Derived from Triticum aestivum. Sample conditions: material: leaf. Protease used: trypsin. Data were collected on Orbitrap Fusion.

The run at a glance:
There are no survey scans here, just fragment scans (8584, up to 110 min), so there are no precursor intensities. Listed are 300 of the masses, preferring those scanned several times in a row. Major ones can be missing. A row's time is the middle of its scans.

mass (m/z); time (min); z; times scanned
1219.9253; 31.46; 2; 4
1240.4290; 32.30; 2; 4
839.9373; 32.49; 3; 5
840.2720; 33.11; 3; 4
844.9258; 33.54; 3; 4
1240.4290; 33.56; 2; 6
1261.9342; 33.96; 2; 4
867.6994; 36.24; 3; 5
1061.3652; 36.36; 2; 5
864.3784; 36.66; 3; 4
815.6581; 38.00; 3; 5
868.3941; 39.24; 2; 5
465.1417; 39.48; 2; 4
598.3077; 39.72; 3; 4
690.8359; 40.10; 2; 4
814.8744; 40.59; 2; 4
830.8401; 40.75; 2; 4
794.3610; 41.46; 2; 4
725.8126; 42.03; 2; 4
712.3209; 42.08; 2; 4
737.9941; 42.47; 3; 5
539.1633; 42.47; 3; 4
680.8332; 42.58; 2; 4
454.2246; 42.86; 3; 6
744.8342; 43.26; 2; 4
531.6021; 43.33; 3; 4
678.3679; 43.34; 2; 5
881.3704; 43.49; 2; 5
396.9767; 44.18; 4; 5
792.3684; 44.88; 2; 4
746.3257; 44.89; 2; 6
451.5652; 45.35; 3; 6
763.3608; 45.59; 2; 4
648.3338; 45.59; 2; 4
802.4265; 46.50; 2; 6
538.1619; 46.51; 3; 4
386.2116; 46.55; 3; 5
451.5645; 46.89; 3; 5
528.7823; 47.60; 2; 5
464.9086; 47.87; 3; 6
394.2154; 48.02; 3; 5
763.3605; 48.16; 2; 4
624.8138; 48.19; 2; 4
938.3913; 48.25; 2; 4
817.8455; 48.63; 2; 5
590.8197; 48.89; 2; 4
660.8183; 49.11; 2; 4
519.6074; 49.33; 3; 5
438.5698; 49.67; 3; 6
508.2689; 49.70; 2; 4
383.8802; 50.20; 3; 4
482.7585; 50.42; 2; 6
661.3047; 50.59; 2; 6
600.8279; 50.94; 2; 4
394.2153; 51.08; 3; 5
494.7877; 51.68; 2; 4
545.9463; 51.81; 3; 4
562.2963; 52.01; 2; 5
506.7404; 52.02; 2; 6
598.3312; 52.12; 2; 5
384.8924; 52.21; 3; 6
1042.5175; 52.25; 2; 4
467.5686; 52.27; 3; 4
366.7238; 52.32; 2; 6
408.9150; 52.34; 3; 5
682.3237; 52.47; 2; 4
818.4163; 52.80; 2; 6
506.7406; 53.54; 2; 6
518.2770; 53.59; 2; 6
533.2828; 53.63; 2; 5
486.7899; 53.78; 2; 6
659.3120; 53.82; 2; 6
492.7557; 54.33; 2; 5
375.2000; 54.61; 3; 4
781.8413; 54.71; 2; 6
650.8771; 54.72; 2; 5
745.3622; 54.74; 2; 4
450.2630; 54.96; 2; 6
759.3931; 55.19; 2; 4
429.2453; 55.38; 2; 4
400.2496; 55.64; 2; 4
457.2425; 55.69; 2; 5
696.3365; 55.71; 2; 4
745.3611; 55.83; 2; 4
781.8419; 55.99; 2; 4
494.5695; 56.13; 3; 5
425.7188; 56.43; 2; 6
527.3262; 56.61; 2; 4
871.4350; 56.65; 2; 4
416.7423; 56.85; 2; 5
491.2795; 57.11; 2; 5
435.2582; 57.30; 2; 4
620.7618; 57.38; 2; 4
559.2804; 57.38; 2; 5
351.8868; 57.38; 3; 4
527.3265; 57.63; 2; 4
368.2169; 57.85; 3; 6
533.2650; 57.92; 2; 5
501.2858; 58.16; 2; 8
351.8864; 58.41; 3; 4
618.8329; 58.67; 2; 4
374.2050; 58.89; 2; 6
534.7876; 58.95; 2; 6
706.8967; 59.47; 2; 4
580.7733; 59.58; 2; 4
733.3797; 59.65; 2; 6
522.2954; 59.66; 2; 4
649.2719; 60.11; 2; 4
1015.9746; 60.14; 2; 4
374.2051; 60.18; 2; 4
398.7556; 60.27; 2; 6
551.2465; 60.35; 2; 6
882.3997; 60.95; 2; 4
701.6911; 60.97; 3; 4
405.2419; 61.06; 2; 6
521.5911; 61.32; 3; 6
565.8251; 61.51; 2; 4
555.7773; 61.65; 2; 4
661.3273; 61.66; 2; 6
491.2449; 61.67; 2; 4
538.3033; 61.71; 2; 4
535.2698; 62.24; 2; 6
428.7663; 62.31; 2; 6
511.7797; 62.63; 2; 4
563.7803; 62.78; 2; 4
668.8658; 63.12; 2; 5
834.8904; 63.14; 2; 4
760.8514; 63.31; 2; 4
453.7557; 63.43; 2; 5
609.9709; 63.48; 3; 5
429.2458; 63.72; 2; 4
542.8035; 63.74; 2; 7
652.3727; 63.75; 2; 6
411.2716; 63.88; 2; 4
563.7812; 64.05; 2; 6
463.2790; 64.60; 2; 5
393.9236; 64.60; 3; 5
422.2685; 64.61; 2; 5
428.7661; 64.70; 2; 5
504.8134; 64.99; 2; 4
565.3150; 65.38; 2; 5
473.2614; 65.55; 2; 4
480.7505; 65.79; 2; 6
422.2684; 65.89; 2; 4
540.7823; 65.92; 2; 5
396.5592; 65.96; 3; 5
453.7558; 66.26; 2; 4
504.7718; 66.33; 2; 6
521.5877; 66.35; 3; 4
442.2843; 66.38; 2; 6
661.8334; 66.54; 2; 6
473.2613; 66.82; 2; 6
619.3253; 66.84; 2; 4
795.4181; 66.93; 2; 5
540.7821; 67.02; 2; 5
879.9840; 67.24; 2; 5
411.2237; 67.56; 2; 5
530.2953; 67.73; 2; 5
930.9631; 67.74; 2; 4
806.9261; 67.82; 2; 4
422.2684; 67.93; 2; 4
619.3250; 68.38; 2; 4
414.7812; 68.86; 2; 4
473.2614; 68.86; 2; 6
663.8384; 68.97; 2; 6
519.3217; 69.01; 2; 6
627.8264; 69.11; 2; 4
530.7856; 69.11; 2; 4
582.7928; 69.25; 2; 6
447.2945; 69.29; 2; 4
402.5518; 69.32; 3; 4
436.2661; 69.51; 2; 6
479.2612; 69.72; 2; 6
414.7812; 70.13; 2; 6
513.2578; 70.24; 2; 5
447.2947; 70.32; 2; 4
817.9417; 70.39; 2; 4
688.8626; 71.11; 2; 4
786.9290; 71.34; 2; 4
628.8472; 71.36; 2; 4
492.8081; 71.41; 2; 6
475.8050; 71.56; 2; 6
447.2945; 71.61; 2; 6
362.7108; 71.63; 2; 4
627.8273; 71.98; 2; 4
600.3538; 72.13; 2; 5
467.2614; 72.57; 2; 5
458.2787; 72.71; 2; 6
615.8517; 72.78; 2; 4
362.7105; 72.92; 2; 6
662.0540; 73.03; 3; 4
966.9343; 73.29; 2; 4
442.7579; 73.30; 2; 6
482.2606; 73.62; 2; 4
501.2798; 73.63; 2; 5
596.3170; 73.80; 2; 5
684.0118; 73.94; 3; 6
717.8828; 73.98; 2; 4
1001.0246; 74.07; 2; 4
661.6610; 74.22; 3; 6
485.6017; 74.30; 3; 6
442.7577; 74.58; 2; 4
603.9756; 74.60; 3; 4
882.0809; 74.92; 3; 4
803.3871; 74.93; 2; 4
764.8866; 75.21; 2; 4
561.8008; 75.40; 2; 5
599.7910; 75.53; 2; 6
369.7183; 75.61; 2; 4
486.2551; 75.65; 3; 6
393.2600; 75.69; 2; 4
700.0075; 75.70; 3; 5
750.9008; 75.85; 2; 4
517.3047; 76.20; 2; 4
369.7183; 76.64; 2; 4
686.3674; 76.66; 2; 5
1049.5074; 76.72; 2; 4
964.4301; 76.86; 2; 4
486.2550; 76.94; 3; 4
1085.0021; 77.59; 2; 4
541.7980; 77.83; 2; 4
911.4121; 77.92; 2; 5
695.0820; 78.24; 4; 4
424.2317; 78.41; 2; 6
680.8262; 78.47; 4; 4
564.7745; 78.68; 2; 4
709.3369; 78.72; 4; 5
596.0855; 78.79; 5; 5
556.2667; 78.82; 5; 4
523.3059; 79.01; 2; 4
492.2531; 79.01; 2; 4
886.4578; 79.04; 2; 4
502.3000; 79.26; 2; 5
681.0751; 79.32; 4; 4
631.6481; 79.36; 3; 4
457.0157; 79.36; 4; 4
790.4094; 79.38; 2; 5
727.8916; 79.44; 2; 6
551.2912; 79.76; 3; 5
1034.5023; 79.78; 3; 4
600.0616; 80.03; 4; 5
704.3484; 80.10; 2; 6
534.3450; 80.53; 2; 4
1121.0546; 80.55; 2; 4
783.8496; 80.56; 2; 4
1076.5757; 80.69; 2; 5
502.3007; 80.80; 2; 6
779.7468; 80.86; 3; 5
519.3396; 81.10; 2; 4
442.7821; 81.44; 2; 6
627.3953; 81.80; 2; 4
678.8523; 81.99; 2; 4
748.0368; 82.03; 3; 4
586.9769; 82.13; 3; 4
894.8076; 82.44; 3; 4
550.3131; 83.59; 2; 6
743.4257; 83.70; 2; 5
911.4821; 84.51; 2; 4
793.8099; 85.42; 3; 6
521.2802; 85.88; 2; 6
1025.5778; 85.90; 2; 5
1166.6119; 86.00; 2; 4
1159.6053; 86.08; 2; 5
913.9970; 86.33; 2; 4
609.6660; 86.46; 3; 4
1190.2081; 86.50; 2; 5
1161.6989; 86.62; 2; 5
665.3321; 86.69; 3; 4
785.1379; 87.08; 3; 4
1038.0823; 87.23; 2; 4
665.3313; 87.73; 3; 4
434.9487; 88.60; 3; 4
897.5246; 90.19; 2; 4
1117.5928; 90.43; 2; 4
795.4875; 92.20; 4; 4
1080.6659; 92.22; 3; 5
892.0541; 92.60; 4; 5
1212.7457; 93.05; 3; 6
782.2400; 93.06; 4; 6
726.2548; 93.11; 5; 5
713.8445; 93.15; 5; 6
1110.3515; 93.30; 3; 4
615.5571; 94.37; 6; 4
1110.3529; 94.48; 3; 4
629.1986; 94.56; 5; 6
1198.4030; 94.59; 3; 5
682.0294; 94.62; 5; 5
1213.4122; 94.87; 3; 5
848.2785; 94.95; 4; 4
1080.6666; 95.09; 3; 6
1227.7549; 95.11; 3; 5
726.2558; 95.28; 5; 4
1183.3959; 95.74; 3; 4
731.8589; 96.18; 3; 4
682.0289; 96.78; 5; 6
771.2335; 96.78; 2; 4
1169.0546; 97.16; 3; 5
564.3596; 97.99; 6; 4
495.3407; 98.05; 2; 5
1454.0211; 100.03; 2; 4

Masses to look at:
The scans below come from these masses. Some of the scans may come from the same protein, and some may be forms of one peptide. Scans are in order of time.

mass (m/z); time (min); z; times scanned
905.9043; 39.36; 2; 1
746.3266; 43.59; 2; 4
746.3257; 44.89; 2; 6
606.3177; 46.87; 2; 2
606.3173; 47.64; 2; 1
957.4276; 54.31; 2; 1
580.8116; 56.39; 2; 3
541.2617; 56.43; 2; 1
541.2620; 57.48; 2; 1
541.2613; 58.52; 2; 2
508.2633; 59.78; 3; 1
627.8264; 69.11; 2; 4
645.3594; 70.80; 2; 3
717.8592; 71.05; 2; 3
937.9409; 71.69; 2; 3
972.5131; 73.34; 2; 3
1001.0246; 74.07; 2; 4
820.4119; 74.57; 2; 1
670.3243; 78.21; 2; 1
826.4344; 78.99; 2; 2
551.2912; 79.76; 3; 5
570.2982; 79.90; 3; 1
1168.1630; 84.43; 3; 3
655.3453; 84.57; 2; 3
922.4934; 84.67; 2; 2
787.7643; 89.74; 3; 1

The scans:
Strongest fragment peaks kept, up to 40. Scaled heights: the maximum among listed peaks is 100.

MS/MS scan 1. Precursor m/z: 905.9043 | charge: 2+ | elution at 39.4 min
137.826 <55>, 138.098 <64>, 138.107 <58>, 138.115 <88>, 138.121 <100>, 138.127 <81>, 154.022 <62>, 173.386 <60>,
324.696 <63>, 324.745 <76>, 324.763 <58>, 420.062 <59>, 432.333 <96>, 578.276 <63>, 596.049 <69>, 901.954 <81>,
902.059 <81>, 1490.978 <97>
Annotated peaks: 578.276 [y4]
Call: FTTGC[+57.0215]PTFSFSC[+57.0215]RSR - 0.60

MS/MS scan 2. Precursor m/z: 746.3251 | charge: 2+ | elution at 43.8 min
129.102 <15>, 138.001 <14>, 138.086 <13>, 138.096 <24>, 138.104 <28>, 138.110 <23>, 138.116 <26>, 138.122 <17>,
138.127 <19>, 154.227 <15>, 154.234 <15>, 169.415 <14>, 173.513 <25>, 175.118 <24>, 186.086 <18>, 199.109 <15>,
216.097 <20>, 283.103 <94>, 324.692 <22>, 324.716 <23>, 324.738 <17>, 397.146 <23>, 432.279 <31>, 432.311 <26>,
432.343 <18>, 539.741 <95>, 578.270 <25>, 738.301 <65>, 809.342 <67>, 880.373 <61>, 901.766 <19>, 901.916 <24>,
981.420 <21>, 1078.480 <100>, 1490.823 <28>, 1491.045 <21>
Annotated peaks: 175.118 [y1] | 186.086 [int. AN] | 199.109 [int. PT] | 283.103 [b4-NH3] | 397.146 [b5-NH3] | 539.741 [y10++] | 578.270 [y5] | 738.301 [y6] | 809.342 [y7] | 880.373 [y8] | 981.420 [y9] | 1078.480 [y10]
Call: GNGANPTAAC[+57.0215]C[+57.0215]SGVR - 0.99

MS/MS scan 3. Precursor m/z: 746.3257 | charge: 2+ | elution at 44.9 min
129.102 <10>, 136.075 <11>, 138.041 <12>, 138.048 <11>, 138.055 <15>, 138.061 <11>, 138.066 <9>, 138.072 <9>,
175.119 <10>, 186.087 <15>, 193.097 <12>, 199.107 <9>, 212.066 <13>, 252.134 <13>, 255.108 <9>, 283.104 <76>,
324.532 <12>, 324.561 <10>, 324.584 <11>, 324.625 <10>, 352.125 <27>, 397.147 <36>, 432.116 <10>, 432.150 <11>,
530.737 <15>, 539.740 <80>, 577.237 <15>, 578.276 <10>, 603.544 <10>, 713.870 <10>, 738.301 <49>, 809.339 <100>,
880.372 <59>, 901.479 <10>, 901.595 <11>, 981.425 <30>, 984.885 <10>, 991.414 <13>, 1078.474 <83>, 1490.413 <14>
The same precursor as scan 2. Shared peaks include that scan's y1, y5, y6, y7, y8, y9, y10 and y10++.
Annotated peaks: 175.119 [y1] | 186.087 [int. AN] | 199.107 [int. PT] | 212.066 [b3-NH3] | 283.104 [b4-NH3] | 397.147 [b5-NH3] | 530.737 [y10-H2O++] | 539.740 [y10++] | 578.276 [y5] | 738.301 [y6] | 809.339 [y7] | 880.372 [y8] | 981.425 [y9] | 1078.474 [y10]
Call: GNGANPTAAC[+57.0215]C[+57.0215]SGVR - 0.99

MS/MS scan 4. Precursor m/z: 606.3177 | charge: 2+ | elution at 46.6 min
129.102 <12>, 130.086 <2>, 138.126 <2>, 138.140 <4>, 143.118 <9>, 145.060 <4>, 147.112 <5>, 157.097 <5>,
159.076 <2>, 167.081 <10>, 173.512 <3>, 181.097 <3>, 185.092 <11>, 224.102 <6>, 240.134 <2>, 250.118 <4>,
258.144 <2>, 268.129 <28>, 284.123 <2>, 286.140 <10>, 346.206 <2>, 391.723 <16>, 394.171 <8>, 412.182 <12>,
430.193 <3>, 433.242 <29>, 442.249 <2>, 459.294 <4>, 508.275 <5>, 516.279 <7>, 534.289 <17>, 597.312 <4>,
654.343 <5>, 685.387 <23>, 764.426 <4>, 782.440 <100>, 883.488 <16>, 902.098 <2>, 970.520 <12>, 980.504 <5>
Annotated peaks: 129.102 [y1-H2O] | 130.086 [y1-NH3] | 145.060 [b2] | 147.112 [y1] | 157.097 [int. SP-CO] | 167.081 [int. SP-H2O] | 185.092 [int. SP] | 224.102 [b3-H2O] | 258.144 [y2-NH3] | 268.129 [int. PST-H2O] | 286.140 [int. PST] | 346.206 [y3] | 391.723 [y7++] | 412.182 [b5-H2O] | 430.193 [b5] | 433.242 [y8-H2O++] | 442.249 [y8++] | 459.294 [y4] | 508.275 [int. PPELA] | 534.289 [y10++] | 597.312 [precursor-H2O++] | 685.387 [y6] | 764.426 [y7-H2O] | 782.440 [y7] | 883.488 [y8] | 970.520 [y9]
Call: GSPSTPPELAQK - 0.99

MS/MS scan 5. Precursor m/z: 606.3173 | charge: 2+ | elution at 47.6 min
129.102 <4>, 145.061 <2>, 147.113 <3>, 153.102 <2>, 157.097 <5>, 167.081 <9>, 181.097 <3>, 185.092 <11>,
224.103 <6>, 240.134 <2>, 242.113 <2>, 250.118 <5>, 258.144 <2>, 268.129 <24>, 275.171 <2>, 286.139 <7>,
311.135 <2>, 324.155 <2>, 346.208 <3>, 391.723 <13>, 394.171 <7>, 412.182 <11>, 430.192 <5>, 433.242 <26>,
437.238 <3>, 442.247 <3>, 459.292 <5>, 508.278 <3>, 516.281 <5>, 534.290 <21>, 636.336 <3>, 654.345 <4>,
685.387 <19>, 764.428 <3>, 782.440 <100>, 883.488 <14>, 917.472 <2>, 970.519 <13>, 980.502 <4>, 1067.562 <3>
The same precursor as scan 4. Recurring here: that scan's y4, y6, y7, y7++, y8, y8++, y9 and y10++.
Annotated peaks: 129.102 [y1-H2O] | 145.061 [b2] | 147.113 [y1] | 157.097 [int. SP-CO] | 167.081 [int. SP-H2O] | 185.092 [int. SP] | 224.103 [b3-H2O] | 242.113 [b3] | 258.144 [y2-NH3] | 268.129 [int. PST-H2O] | 275.171 [y2] | 286.139 [int. PST] | 311.135 [b4-H2O] | 324.155 [int. PPE] | 346.208 [y3] | 391.723 [y7++] | 412.182 [b5-H2O] | 430.192 [b5] | 433.242 [y8-H2O++] | 437.238 [int. PPEL] | 442.247 [y8++] | 459.292 [y4] | 508.278 [int. PPELA] | 534.290 [y10++] | 636.336 [int. PPELAQ] | 685.387 [y6] | 764.428 [y7-H2O] | 782.440 [y7] | 883.488 [y8] | 970.519 [y9] | 1067.562 [y10]
Call: GSPSTPPELAQK - 0.99

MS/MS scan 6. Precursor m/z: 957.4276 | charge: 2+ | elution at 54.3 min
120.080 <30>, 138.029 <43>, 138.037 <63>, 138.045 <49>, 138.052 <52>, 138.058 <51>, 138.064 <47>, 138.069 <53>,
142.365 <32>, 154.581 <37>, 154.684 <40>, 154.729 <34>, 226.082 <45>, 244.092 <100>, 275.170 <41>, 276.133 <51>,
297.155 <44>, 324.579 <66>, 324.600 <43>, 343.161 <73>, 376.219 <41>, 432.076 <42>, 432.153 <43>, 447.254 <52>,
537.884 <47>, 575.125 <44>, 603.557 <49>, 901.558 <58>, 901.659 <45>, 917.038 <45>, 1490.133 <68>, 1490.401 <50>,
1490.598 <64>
Annotated peaks: 120.080 [Imm-F] | 226.082 [b2-H2O] | 244.092 [b2] | 275.170 [y3] | 343.161 [b3] | 376.219 [y4] | 447.254 [y5]
Call: ENVFQQAGGNM[+15.9949]M[+15.9949]GAATGAK - 0.90

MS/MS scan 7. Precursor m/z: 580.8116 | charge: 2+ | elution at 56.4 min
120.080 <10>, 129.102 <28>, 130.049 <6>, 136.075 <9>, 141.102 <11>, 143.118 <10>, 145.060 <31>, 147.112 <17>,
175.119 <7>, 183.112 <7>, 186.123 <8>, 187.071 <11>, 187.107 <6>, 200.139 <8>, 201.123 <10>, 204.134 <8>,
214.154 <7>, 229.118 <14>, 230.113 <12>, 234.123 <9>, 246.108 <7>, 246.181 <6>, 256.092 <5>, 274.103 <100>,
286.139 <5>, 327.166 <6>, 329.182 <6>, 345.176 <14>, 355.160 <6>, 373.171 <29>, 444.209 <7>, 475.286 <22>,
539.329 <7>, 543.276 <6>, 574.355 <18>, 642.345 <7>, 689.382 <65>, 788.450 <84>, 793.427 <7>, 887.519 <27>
Annotated peaks: 129.102 [y1-H2O] | 145.060 [b2] | 147.112 [y1] | 183.112 [int. VT-H2O] | 187.071 [int. GE] | 201.123 [int. VT] | 229.118 [int. EV] | 230.113 [int. TQ] | 246.108 [a3] | 246.181 [y2] | 256.092 [b3-H2O] | 274.103 [b3] | 286.139 [int. GEV] | 329.182 [int. VTQ] | 345.176 [a4] | 355.160 [b4-H2O] | 373.171 [b4] | 444.209 [int. DVTQ] | 475.286 [y4] | 574.355 [y5] | 689.382 [y6] | 788.450 [y7] | 887.519 [y8]
Call: SGEVVDVTQVK - 0.99

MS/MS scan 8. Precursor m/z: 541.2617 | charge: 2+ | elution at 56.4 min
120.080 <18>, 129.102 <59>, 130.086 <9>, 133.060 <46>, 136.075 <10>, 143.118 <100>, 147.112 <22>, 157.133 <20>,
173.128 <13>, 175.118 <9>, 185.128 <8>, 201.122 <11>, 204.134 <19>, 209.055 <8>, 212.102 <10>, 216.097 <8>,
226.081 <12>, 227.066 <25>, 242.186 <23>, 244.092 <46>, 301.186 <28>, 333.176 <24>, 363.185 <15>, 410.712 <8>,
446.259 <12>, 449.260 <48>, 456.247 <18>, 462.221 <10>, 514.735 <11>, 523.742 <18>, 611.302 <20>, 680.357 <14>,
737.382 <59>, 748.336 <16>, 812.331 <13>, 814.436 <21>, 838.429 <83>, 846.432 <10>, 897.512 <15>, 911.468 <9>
Annotated peaks: 120.080 [Imm-F] | 129.102 [y1-H2O] | 130.086 [y1-NH3] | 147.112 [y1] | 216.097 [a2] | 226.081 [b2-H2O] | 227.066 [b2-NH3] | 244.092 [b2] | 333.176 [y3] | 410.712 [y8-H2O++] | 446.259 [y4] | 680.357 [y6] | 737.382 [y7] | 838.429 [y8]
Call: DQTGSFLGEK - 0.95

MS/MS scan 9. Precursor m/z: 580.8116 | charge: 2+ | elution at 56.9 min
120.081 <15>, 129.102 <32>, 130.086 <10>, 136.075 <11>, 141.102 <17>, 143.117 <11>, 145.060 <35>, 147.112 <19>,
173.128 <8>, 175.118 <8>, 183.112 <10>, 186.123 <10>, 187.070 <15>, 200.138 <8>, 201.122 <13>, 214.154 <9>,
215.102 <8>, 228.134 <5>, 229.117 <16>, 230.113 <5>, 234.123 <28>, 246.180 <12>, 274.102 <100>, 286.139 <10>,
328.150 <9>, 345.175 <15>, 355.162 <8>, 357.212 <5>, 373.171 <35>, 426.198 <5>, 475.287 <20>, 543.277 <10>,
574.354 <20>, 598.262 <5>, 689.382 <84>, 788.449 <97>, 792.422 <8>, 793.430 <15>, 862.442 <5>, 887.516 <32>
Same precursor as scan 7. Recurring here: scan 7's b4, y1, y2, y4, y5, y6, y7 and y8.
Annotated peaks: 129.102 [y1-H2O] | 130.086 [y1-NH3] | 145.060 [b2] | 147.112 [y1] | 173.128 [int. VT-CO] | 183.112 [int. VT-H2O] | 187.070 [int. GE] | 200.138 [int. QV-CO] | 201.122 [int. VT] | 215.102 [int. VD] | 228.134 [int. QV] | 229.117 [int. EV] | 230.113 [int. TQ] | 246.180 [y2] | 274.102 [b3] | 286.139 [int. GEV] | 345.175 [a4] | 355.162 [b4-H2O] | 357.212 [y3-NH3] | 373.171 [b4] | 475.287 [y4] | 574.354 [y5] | 689.382 [y6] | 788.449 [y7] | 887.516 [y8]
Call: SGEVVDVTQVK - 0.99

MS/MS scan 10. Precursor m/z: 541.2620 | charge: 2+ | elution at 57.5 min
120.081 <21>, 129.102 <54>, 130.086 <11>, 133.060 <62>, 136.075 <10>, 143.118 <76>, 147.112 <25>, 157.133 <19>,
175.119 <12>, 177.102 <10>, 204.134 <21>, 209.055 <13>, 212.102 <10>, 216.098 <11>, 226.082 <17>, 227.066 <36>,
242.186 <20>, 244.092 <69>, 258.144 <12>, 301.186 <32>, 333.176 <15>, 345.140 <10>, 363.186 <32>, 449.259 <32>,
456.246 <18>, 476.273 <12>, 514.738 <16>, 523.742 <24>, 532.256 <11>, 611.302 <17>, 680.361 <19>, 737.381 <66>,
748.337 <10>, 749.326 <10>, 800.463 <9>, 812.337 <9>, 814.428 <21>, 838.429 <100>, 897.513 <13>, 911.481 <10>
Annotated peaks: 120.081 [Imm-F] | 129.102 [y1-H2O] | 130.086 [y1-NH3] | 147.112 [y1] | 216.098 [a2] | 226.082 [b2-H2O] | 227.066 [b2-NH3] | 244.092 [b2] | 258.144 [y2-H2O] | 345.140 [b3] | 363.186 [y3] | 476.273 [y4] | 532.256 [precursor-H2O++] | 680.361 [y6] | 737.381 [y7] | 838.429 [y8]
Call: DQTGGFLSEK - 0.85

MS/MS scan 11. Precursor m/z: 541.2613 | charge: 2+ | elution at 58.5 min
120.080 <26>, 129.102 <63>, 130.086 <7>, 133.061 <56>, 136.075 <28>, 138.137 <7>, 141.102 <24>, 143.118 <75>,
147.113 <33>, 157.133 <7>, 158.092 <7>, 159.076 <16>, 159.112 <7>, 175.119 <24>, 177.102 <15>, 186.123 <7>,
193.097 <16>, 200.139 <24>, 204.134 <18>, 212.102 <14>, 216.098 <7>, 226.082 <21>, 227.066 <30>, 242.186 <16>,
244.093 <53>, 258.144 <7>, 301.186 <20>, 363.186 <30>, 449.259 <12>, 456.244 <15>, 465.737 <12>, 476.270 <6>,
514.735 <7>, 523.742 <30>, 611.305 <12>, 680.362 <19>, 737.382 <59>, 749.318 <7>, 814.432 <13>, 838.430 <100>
Same precursor as scan 10. The peaks in common include that scan's b2, y1, y3, y4, y6, y7 and y8.
Annotated peaks: 120.080 [Imm-F] | 129.102 [y1-H2O] | 130.086 [y1-NH3] | 147.113 [y1] | 159.076 [int. TG] | 216.098 [a2] | 226.082 [b2-H2O] | 227.066 [b2-NH3] | 244.093 [b2] | 258.144 [y2-H2O] | 363.186 [y3] | 476.270 [y4] | 680.362 [y6] | 737.382 [y7] | 838.430 [y8]
Call: DQTGGFLSEK - 0.99

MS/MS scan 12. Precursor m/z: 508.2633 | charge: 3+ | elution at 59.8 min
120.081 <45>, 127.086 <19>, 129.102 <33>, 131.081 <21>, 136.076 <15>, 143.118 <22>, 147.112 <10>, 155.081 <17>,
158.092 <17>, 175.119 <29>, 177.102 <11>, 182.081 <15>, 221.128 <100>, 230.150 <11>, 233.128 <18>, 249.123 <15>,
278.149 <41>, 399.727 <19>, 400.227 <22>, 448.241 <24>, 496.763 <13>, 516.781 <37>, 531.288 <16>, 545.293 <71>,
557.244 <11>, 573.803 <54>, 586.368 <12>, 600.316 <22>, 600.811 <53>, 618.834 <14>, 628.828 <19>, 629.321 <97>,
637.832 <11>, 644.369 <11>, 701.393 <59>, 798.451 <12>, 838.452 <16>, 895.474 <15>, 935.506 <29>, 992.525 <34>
Annotated peaks: none made
Call: none found

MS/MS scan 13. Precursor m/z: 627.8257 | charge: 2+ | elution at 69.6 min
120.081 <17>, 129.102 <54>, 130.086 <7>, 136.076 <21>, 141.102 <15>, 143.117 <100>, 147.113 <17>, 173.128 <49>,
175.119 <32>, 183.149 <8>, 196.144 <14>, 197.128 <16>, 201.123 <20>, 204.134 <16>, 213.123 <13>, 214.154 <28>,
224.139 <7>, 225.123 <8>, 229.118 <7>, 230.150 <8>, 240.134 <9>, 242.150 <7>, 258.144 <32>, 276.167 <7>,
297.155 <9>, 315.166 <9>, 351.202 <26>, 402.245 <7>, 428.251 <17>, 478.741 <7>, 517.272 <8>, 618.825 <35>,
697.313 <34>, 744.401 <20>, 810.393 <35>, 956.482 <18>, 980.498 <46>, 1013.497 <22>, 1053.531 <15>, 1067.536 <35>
Annotated peaks: 175.119 [y1] | 214.154 [a2] | 224.139 [b2-H2O] | 225.123 [b2-NH3] | 242.150 [b2] | 402.245 [y3] | 478.741 [y8++] | 517.272 [y4] | 618.825 [precursor-H2O++] | 744.401 [y6] | 956.482 [y8] | 1013.497 [y9]
Call: QLGPDNLDNLR - 0.99

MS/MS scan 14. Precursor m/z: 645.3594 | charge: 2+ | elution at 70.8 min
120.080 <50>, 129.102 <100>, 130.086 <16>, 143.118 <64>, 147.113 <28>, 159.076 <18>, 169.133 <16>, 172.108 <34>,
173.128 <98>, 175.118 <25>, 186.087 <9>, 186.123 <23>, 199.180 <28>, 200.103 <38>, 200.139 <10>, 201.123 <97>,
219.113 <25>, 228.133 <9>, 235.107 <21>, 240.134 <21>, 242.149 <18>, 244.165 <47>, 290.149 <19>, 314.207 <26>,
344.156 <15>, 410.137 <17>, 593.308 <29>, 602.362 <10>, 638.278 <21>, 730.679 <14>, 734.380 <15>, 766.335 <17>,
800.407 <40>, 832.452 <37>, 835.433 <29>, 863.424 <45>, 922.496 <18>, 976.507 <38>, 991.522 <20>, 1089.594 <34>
Annotated peaks: 120.080 [Imm-F] | 129.102 [y1-H2O] | 130.086 [y1-NH3] | 147.113 [y1] | 173.128 [a2] | 201.123 [b2] | 244.165 [y2] | 314.207 [b3] | 734.380 [y7] | 863.424 [y8] | 976.507 [y9] | 1089.594 [y10]
Call: TVIIEQSFGAPK - 0.99

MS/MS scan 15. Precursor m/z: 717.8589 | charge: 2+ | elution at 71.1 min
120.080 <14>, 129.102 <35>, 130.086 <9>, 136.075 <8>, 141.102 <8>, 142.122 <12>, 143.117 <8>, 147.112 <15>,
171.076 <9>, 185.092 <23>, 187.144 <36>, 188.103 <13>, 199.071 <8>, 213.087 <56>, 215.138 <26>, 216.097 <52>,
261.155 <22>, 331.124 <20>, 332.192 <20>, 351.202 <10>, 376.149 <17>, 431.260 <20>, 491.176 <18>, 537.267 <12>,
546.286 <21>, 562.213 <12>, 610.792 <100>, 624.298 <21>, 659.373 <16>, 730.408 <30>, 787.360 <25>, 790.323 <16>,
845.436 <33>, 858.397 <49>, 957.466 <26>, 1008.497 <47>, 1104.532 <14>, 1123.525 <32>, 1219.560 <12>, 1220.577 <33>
Annotated peaks: 129.102 [y1-H2O] | 130.086 [y1-NH3] | 136.075 [Imm-Y] | 147.112 [y1] | 185.092 [int. PD-CO] | 187.144 [a2] | 213.087 [int. PD] | 215.138 [b2] | 261.155 [y2] | 332.192 [y3] | 376.149 [int. PDY] | 431.260 [y4] | 491.176 [int. PDYD] | 546.286 [y5] | 562.213 [int. PDYDA] | 610.792 [y11++] | 659.373 [y6] | 730.408 [y7] | 845.436 [y8] | 1008.497 [y9] | 1123.525 [y10] | 1220.577 [y11]
Call: LTPDYDALDVANK - 0.99
Probably mixed in: NTDFVAYSGEGFK (2+), giving 216.097 [b2] | 331.124 [b3] | 351.202 [y3] | 537.267 [y5] | 624.298 [y6] | 787.360 [y7] | 858.397 [y8] | 957.466 [y9] | 1104.532 [y10] | 1219.560 [y11]

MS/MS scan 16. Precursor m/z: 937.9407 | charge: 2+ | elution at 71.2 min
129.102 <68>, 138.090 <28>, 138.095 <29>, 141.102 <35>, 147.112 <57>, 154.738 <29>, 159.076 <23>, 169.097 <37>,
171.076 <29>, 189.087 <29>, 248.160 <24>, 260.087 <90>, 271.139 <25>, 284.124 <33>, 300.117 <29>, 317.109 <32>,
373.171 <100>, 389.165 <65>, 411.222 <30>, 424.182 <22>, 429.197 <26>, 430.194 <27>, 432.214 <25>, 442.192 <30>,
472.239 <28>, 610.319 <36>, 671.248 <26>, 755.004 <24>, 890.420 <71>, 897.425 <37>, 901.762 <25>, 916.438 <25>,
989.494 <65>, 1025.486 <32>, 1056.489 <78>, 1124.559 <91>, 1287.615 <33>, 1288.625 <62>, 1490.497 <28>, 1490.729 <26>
Annotated peaks: 129.102 [y1-H2O] | 147.112 [y1] | 171.076 [b2-H2O] | 189.087 [b2] | 248.160 [y2] | 271.139 [int. AAQ] | 300.117 [b3-H2O] | 373.171 [int. TEAA] | 389.165 [b4] | 411.222 [y3] | 442.192 [b5-H2O] | 610.319 [y5] | 897.425 [y8] | 1025.486 [y9] | 1124.559 [y10] | 1287.615 [y11]
Call: STEAAQYVQDTAAQYTK - 0.99

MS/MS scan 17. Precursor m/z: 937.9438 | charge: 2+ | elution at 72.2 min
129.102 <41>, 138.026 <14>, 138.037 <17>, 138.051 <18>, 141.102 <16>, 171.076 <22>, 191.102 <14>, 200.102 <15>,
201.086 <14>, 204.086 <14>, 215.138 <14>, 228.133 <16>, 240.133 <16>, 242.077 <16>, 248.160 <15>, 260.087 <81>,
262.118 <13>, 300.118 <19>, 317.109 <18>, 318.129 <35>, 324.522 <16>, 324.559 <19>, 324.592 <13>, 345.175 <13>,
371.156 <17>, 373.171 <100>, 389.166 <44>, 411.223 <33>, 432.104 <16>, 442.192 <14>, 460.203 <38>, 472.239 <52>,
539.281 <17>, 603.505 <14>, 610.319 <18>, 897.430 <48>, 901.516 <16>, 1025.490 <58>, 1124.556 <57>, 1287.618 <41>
The same precursor as scan 16. Shared peaks include that scan's b4, y2, y3, y5, y8, y9, y10 and y11.
Annotated peaks: 129.102 [y1-H2O] | 171.076 [b2-H2O] | 200.102 [int. AQ] | 201.086 [int. EA] | 228.133 [int. VQ] | 248.160 [y2] | 300.118 [b3-H2O] | 318.129 [b3] | 371.156 [b4-H2O] | 373.171 [int. TEAA] | 389.166 [b4] | 411.223 [y3] | 442.192 [b5-H2O] | 460.203 [b5] | 539.281 [y4] | 610.319 [y5] | 897.430 [y8] | 1025.490 [y9] | 1124.556 [y10] | 1287.618 [y11]
Call: STEAAQYVQDTAAQYTK - 0.99

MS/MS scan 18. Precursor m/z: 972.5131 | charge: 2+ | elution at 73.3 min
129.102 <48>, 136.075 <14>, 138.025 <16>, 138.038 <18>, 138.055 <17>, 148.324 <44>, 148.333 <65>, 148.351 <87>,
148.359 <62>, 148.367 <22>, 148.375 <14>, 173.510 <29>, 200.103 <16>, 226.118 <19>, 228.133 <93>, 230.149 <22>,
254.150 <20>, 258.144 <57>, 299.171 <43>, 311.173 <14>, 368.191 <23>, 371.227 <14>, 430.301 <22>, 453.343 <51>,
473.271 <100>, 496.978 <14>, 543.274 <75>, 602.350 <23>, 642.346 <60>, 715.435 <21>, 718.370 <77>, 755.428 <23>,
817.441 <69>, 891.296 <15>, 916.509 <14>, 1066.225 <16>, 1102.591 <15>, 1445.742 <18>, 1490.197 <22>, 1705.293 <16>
Annotated peaks: 129.102 [y1-H2O] | 228.133 [b2] | 230.149 [y2-H2O] | 258.144 [int. SIG] | 299.171 [b3] | 368.191 [b4-H2O] | 473.271 [y4] | 718.370 [y7] | 817.441 [y8] | 916.509 [y9] | 1102.591 [y10] | 1445.742 [y14]
Call: VQASIGANTWVVSGTPQTK - 0.90

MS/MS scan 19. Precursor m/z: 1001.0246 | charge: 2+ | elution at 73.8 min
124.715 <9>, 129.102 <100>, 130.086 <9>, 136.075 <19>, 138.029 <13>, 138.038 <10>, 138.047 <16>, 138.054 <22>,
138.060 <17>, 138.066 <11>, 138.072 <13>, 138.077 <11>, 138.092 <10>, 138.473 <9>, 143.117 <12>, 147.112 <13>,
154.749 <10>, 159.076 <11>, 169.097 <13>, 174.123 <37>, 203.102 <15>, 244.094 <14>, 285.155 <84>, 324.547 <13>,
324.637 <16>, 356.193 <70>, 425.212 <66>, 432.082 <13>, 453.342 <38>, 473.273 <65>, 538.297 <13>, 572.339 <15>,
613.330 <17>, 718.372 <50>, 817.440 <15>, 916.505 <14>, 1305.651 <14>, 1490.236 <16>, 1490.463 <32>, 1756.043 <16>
Annotated peaks: 129.102 [a1] | 130.086 [y1-NH3] | 147.112 [y1] | 159.076 [int. AS] | 285.155 [b2] | 356.193 [b3] | 425.212 [b4-H2O] | 473.273 [y4] | 538.297 [b5-H2O] | 613.330 [b6] | 718.372 [y7] | 817.440 [y8] | 916.505 [y9]
Call: [+57.0215]-VQASIGANTWVVSGTPQTK - 0.40

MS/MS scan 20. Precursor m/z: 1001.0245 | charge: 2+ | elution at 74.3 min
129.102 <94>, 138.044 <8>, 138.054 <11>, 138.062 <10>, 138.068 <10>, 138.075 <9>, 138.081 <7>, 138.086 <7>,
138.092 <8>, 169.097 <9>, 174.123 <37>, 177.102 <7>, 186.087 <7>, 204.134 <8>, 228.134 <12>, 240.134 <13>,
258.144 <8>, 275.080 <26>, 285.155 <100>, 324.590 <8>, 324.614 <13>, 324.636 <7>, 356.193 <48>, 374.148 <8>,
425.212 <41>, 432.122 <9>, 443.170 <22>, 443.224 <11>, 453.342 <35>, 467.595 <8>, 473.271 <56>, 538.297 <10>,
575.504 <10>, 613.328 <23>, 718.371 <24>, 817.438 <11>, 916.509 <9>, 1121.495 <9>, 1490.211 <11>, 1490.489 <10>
Annotated peaks: 129.102 [a1] | 186.087 [int. AN] | 240.134 [int. SIG-H2O] | 258.144 [int. SIG] | 285.155 [b2] | 356.193 [b3] | 425.212 [b4-H2O] | 443.224 [b4] | 473.271 [y4] | 538.297 [b5-H2O] | 613.328 [b6] | 718.371 [y7] | 817.438 [y8] | 916.509 [y9]
Call: [+57.0215]-VQASIGANTWVVSGTPQTK - 0.40

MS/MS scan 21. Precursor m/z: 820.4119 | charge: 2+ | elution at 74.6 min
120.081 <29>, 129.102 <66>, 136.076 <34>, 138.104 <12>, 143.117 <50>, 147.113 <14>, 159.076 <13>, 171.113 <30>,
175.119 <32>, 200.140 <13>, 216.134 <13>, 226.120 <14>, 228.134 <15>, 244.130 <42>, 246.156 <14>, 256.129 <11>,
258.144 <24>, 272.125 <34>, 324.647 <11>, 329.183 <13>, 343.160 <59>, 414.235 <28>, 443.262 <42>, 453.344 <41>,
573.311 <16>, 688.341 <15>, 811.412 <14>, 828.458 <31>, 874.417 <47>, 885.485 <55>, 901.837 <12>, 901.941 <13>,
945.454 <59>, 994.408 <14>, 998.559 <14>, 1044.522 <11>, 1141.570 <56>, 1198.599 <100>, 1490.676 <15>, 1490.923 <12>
Annotated peaks: 143.117 [a2] | 171.113 [b2] | 175.119 [y1] | 246.156 [y2] | 258.144 [a3] | 272.125 [int. VDG] | 343.160 [b4] | 573.311 [y5] | 688.341 [y6] | 811.412 [precursor-H2O++] | 874.417 [y7] | 945.454 [y8] | 1044.522 [y9] | 1141.570 [y10] | 1198.599 [y11]
Call: AVDGVGPVAWDNNVAR - 0.99

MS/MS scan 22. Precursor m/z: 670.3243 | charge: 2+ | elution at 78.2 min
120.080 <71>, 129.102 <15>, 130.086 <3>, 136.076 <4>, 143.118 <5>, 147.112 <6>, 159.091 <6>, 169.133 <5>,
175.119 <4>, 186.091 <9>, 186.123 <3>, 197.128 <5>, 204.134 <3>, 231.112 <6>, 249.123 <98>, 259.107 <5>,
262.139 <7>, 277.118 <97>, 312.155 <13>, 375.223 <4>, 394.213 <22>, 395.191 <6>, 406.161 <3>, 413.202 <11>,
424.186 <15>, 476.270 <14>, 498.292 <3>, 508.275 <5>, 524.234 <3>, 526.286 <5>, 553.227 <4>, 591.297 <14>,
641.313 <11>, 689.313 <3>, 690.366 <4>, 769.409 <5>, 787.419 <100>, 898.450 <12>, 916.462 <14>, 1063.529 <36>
Annotated peaks: 120.080 [Imm-F] | 129.102 [y1-H2O] | 130.086 [y1-NH3] | 147.112 [y1] | 169.133 [int. PV-CO] | 197.128 [int. PV] | 249.123 [a2] | 259.107 [b2-H2O] | 262.139 [y2] | 277.118 [b2] | 312.155 [int. PVD] | 375.223 [y3] | 394.213 [y7++] | 406.161 [int. EFE] | 413.202 [int. PVDT] | 424.186 [b3] | 476.270 [y4] | 526.286 [int. PVDTI] | 553.227 [b4] | 591.297 [y5] | 641.313 [int. PVDTID] | 690.366 [y6] | 769.409 [y7-H2O] | 787.419 [y7] | 898.450 [y8-H2O] | 916.462 [y8] | 1063.529 [y9]
Call: FEFEPVDTIDK - 0.99

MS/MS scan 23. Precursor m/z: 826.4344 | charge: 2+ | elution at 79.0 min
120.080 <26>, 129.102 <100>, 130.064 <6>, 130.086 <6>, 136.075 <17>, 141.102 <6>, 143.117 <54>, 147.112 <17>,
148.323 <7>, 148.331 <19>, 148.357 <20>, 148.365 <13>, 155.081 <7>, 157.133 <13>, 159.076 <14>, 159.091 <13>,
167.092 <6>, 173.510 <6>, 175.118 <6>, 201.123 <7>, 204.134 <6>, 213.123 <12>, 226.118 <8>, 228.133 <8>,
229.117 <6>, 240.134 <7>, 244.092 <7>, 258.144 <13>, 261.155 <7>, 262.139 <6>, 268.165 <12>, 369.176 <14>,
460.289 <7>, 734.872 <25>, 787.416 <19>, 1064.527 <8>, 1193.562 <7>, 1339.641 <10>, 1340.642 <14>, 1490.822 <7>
Relative to scan 22, the neutral mass is about 312.22 Da heavier. The peaks in common include that scan's y1, y2 and y7.
Annotated peaks: 120.080 [Imm-F] | 129.102 [y1-H2O] | 130.086 [y1-NH3] | 147.112 [y1] | 157.133 [a2] | 262.139 [y2] | 460.289 [b4] | 787.416 [y7] | 1339.641 [y11] | 1340.642 [y11 isotope]
Call: AIKFEFEPVDTIDK - 0.90

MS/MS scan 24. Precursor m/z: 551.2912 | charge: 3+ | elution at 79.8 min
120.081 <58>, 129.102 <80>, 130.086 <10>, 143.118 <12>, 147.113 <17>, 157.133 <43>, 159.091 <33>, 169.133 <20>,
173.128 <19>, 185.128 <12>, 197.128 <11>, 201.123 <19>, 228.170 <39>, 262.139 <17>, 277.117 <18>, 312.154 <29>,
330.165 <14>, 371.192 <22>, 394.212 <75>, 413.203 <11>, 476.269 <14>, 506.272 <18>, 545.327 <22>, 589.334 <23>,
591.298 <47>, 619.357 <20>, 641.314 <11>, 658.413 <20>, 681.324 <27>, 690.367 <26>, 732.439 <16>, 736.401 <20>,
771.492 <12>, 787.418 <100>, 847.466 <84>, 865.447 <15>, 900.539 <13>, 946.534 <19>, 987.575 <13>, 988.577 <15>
Same neutral mass as scan 23, in a different charge state. The peaks in common include that scan's y1, y2 and y7.
Annotated peaks: 120.081 [Imm-F] | 129.102 [y1-H2O] | 130.086 [y1-NH3] | 147.113 [y1] | 157.133 [a2] | 169.133 [int. PV-CO] | 185.128 [b2] | 197.128 [int. PV] | 262.139 [y2] | 277.117 [int. FE] | 312.154 [int. PVD] | 330.165 [int. DTI] | 394.212 [y7++] | 413.203 [int. PVDT] | 476.269 [y4] | 589.334 [b5] | 591.298 [y5] | 641.314 [int. PVDTID] | 690.367 [y6] | 736.401 [b6] | 787.418 [y7] | 865.447 [b7]
Call: AIKFEFEPVDTIDK - 0.99

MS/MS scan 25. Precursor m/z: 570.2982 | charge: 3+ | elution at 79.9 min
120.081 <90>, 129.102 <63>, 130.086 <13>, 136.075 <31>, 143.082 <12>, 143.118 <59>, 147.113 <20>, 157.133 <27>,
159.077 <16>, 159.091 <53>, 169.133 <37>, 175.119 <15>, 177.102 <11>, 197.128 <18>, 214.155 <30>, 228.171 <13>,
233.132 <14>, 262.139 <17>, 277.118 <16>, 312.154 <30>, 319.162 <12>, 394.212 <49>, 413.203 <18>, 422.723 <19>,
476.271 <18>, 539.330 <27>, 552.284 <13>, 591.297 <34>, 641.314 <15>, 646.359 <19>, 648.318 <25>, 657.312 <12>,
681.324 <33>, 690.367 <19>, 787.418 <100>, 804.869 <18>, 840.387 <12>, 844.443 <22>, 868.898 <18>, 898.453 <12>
Against scan 23, this peptide measures about 57.02 Da heavier. Shared peaks include that scan's y1, y2 and y7.
Annotated peaks: 120.081 [Imm-F] | 129.102 [y1-H2O] | 130.086 [y1-NH3] | 147.113 [y1] | 214.155 [a2] | 262.139 [y2] | 312.154 [int. PVD] | 394.212 [y7++] | 413.203 [int. PVDT] | 476.271 [y4] | 552.284 [int. KFEF] | 591.297 [y5] | 641.314 [int. PVDTID] | 646.359 [b5] | 690.367 [y6] | 787.418 [y7] | 898.453 [y8-H2O]
Call: [+57.0215]-AIKFEFEPVDTIDK - 0.65 or AIKFE[+57.0215]FEPVDTIDK - 0.05

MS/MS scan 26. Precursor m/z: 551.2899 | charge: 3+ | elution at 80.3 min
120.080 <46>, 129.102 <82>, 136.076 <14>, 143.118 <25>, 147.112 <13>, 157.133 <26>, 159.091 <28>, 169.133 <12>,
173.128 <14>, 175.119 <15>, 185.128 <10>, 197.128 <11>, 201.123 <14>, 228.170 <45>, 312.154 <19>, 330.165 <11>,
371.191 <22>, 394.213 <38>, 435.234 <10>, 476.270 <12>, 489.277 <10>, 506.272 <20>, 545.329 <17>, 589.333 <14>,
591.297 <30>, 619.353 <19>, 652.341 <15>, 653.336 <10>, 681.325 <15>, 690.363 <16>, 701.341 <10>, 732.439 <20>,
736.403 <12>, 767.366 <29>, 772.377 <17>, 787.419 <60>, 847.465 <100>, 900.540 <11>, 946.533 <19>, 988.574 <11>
The same precursor as scan 24. The peaks in common include that scan's b5, b6, y1, y4, y5, y6, y7 and y7++.
Annotated peaks: 120.080 [Imm-F] | 129.102 [y1-H2O] | 147.112 [y1] | 157.133 [a2] | 185.128 [b2] | 312.154 [int. PVD] | 330.165 [int. DTI] | 394.213 [y7++] | 476.270 [y4] | 589.333 [b5] | 591.297 [y5] | 690.363 [y6] | 736.403 [b6] | 787.419 [y7]
Call: AIKFEFEPVDTIDK - 0.99

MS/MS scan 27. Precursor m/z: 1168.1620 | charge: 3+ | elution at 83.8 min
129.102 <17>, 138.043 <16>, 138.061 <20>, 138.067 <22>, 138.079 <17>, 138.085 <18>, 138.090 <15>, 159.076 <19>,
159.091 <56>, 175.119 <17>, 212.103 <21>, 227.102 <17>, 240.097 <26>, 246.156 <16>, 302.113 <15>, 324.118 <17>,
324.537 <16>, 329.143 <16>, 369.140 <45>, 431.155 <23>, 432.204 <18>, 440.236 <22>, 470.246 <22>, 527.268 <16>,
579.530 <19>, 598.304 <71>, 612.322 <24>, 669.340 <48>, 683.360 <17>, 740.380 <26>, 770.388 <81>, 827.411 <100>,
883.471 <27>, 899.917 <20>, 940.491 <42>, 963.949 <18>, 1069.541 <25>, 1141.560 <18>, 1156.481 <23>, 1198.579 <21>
Annotated peaks: 159.091 [Imm-W] | 175.119 [y1] | 246.156 [y2] | 329.143 [b3] | 431.155 [int. WDE] | 470.246 [y4] | 612.322 [y6] | 683.360 [y7] | 770.388 [y8] | 883.471 [y9] | 1141.560 [y11]
Call: QAEETC[+57.0215]AGDPEGGEC[+57.0215]VAAWDEVEELSAAASHAR - 0.90

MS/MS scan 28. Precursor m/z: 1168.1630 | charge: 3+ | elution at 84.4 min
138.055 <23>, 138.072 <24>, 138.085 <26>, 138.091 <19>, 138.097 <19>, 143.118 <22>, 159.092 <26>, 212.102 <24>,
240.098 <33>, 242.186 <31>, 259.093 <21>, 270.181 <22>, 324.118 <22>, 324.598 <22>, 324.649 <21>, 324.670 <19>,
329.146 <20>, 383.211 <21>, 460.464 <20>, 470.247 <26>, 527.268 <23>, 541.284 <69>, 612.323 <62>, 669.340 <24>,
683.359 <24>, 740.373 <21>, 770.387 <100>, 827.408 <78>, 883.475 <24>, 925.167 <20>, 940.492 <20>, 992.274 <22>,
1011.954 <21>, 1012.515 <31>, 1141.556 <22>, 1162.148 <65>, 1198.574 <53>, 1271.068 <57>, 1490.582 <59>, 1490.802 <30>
Same precursor as scan 27. Recurring here: that scan's b3, y4, y6, y7, y8, y9 and y11.
Annotated peaks: 159.092 [Imm-W] | 259.093 [int. EE] | 329.146 [b3] | 383.211 [y3] | 470.247 [y4] | 541.284 [y5] | 612.323 [y6] | 683.359 [y7] | 770.387 [y8] | 883.475 [y9] | 1012.515 [y10] | 1141.556 [y11] | 1271.068 [y24++]
Call: QAEETC[+57.0215]AGDPEGGEC[+57.0215]VAAWDEVEELSAAASHAR - 0.90

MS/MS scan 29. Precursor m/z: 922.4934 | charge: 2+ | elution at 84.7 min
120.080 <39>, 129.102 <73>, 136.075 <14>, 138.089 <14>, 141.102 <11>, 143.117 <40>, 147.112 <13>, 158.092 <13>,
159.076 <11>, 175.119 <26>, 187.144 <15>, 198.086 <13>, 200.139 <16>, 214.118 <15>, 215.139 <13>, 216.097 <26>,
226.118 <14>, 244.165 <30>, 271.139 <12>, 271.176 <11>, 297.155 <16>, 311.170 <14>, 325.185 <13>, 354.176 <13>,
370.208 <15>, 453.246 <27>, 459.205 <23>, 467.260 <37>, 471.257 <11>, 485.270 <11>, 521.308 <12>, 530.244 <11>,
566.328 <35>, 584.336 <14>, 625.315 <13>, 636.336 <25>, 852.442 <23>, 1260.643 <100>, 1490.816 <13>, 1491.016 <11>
Annotated peaks: 120.080 [Imm-F] | 129.102 [a2] | 271.139 [int. GVN] | 370.208 [b4] | 453.246 [b5-H2O] | 471.257 [b5] | 566.328 [b6-H2O] | 584.336 [b6] | 625.315 [int. PGIEEV] | 636.336 [y5] | 1260.643 [y11]
Call: VGVNTIPGIEEVNIFKD - 0.85

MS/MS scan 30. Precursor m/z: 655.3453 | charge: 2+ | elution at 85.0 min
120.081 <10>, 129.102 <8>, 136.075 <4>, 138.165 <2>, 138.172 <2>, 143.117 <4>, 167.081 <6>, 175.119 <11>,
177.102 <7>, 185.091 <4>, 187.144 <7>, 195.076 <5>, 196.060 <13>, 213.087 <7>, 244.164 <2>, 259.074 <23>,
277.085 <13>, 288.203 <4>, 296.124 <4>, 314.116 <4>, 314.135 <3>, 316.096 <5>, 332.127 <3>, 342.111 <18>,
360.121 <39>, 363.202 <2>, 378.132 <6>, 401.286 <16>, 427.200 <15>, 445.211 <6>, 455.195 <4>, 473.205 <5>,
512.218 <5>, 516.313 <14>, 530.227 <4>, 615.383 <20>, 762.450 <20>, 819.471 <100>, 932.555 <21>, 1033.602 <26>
Annotated peaks: 120.081 [Imm-F] | 175.119 [y1] | 213.087 [b2-CH4SO] | 259.074 [b2-H2O] | 277.085 [b2] | 288.203 [y2] | 314.135 [b3-CH4SO] | 360.121 [b3-H2O] | 378.132 [b3] | 401.286 [y3] | 473.205 [b4-H2O] | 516.313 [y4] | 530.227 [b5-H2O] | 615.383 [y5] | 762.450 [y6] | 819.471 [y7] | 932.555 [y8] | 1033.602 [y9]
Call: EM[+15.9949]TLGFVDLLR - 0.99

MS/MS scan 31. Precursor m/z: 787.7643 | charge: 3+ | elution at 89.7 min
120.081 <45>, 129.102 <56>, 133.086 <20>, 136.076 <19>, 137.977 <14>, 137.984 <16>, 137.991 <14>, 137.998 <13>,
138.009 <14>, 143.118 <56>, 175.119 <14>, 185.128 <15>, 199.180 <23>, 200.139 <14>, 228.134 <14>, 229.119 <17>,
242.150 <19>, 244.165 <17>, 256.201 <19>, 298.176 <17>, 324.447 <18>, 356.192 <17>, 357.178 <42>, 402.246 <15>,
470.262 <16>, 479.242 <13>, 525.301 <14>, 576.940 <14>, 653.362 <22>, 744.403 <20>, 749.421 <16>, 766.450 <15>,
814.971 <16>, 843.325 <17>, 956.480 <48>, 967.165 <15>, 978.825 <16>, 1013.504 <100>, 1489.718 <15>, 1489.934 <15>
Relative to scan 13, this peptide measures about 1106.63 Da heavier. The peaks in common include that scan's y1, y3, y6, y8 and y9.
Annotated peaks: 175.119 [y1] | 242.150 [b2] | 298.176 [int. LPS] | 356.192 [int. INQ] | 357.178 [b3] | 402.246 [y3] | 470.262 [b4] | 525.301 [int. PSIIN] | 653.362 [int. PSIINQ] | 744.403 [y6] | 749.421 [b7-H2O] | 956.480 [y8] | 1013.504 [y9]
Call: LQDLLPSIINQLGPDNLDNLR - 0.90

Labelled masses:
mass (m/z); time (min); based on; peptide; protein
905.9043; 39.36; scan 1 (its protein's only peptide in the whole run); FTTGC[+57.0215]PTFSFSC[+57.0215]RSR (uncertain); Prokaryotic-type class I peptide chain release factors domain-containing protein (A0A9R1ESC4), if the peptide is right (rests on one peptide)
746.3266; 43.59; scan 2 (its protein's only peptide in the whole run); GNGANPTAAC[+57.0215]C[+57.0215]SGVR; Non-specific lipid-transfer protein (A0A3B6UA76) (rests on one peptide)
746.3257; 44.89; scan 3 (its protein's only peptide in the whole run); GNGANPTAAC[+57.0215]C[+57.0215]SGVR; Non-specific lipid-transfer protein (A0A3B6UA76) (rests on one peptide)
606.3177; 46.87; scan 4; GSPSTPPELAQK; CP12 domain-containing protein (A0A9R0GKP2)
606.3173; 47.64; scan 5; GSPSTPPELAQK; CP12 domain-containing protein (A0A9R0GKP2)
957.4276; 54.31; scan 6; ENVFQQAGGNM[+15.9949]M[+15.9949]GAATGAK; Wrab17
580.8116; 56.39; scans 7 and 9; SGEVVDVTQVK; Wrab17
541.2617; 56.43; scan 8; DQTGSFLGEK; Wrab17
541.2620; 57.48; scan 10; DQTGGFLSEK; Wrab17
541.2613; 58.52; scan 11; DQTGGFLSEK; Wrab17
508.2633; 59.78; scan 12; unassigned; -
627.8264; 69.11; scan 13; QLGPDNLDNLR; Nascent polypeptide-associated complex subunit beta (A0A3B5YWS1)
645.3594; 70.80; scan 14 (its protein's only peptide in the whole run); TVIIEQSFGAPK; Chaperonin CPN60-2, mitochondrial (A0A3B6JPZ3) (rests on one peptide)
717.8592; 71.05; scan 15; LTPDYDALDVANK; Large ribosomal subunit protein uL23 N-terminal domain-containing protein (A0A9R1DKW2)
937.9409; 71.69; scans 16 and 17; STEAAQYVQDTAAQYTK; Wrab17
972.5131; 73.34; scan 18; VQASIGANTWVVSGTPQTK; Nascent polypeptide-associated complex subunit beta (A0A3B5YWS1)
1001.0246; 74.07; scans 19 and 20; [+57.0215]-VQASIGANTWVVSGTPQTK (only a guess); Nascent polypeptide-associated complex subunit beta (A0A3B5YWS1), if the peptide is right
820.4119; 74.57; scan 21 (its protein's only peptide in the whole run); AVDGVGPVAWDNNVAR; Pr-1-17 (rests on one peptide)
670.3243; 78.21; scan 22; FEFEPVDTIDK; rbcL
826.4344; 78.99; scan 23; AIKFEFEPVDTIDK; rbcL
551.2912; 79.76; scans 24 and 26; AIKFEFEPVDTIDK; rbcL
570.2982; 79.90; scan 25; [+57.0215]-AIKFEFEPVDTIDK (uncertain); rbcL, if the peptide is right
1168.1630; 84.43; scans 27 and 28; QAEETC[+57.0215]AGDPEGGEC[+57.0215]VAAWDEVEELSAAASHAR; CP12 domain-containing protein (A0A9R0GKP2)
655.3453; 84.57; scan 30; EM[+15.9949]TLGFVDLLR; rbcL
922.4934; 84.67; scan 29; VGVNTIPGIEEVNIFKD; Nascent polypeptide-associated complex subunit beta (A0A3B5YWS1)
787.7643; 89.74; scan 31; LQDLLPSIINQLGPDNLDNLR; Nascent polypeptide-associated complex subunit beta (A0A3B5YWS1)

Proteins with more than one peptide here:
- Scans 4, 5, 27 and 28: 2 peptides of CP12 domain-containing protein (CFC21_057828, A0A9R0GKP2). These scans cover residues 52-63 and 70-102 of its 130 residues.
- Scans 6, 7, 8, 9, 10, 11, 16 and 17: 5 peptides of Group3 late embryogenesis abundant protein (Wrab17, A0A9R1GR52). These scans cover residues 9-19, 43-52, 94-103, 122-138 and 146-164 of its 177 residues.
- Scans 13, 18, 29 and 31: 4 peptides of Nascent polypeptide-associated complex subunit beta (A0A3B5YWS1). These scans cover residues 54-70, 81-99 and 101-121 of its 175 residues. Scans 19 and 20 may belong here too.
- Scans 22, 23, 24, 26 and 30: 3 peptides of Ribulose bisphosphate carboxylase large chain (rbcL, P11383). These scans cover residues 340-350 and 464-477 of its 477 residues. Scan 25 may belong here too.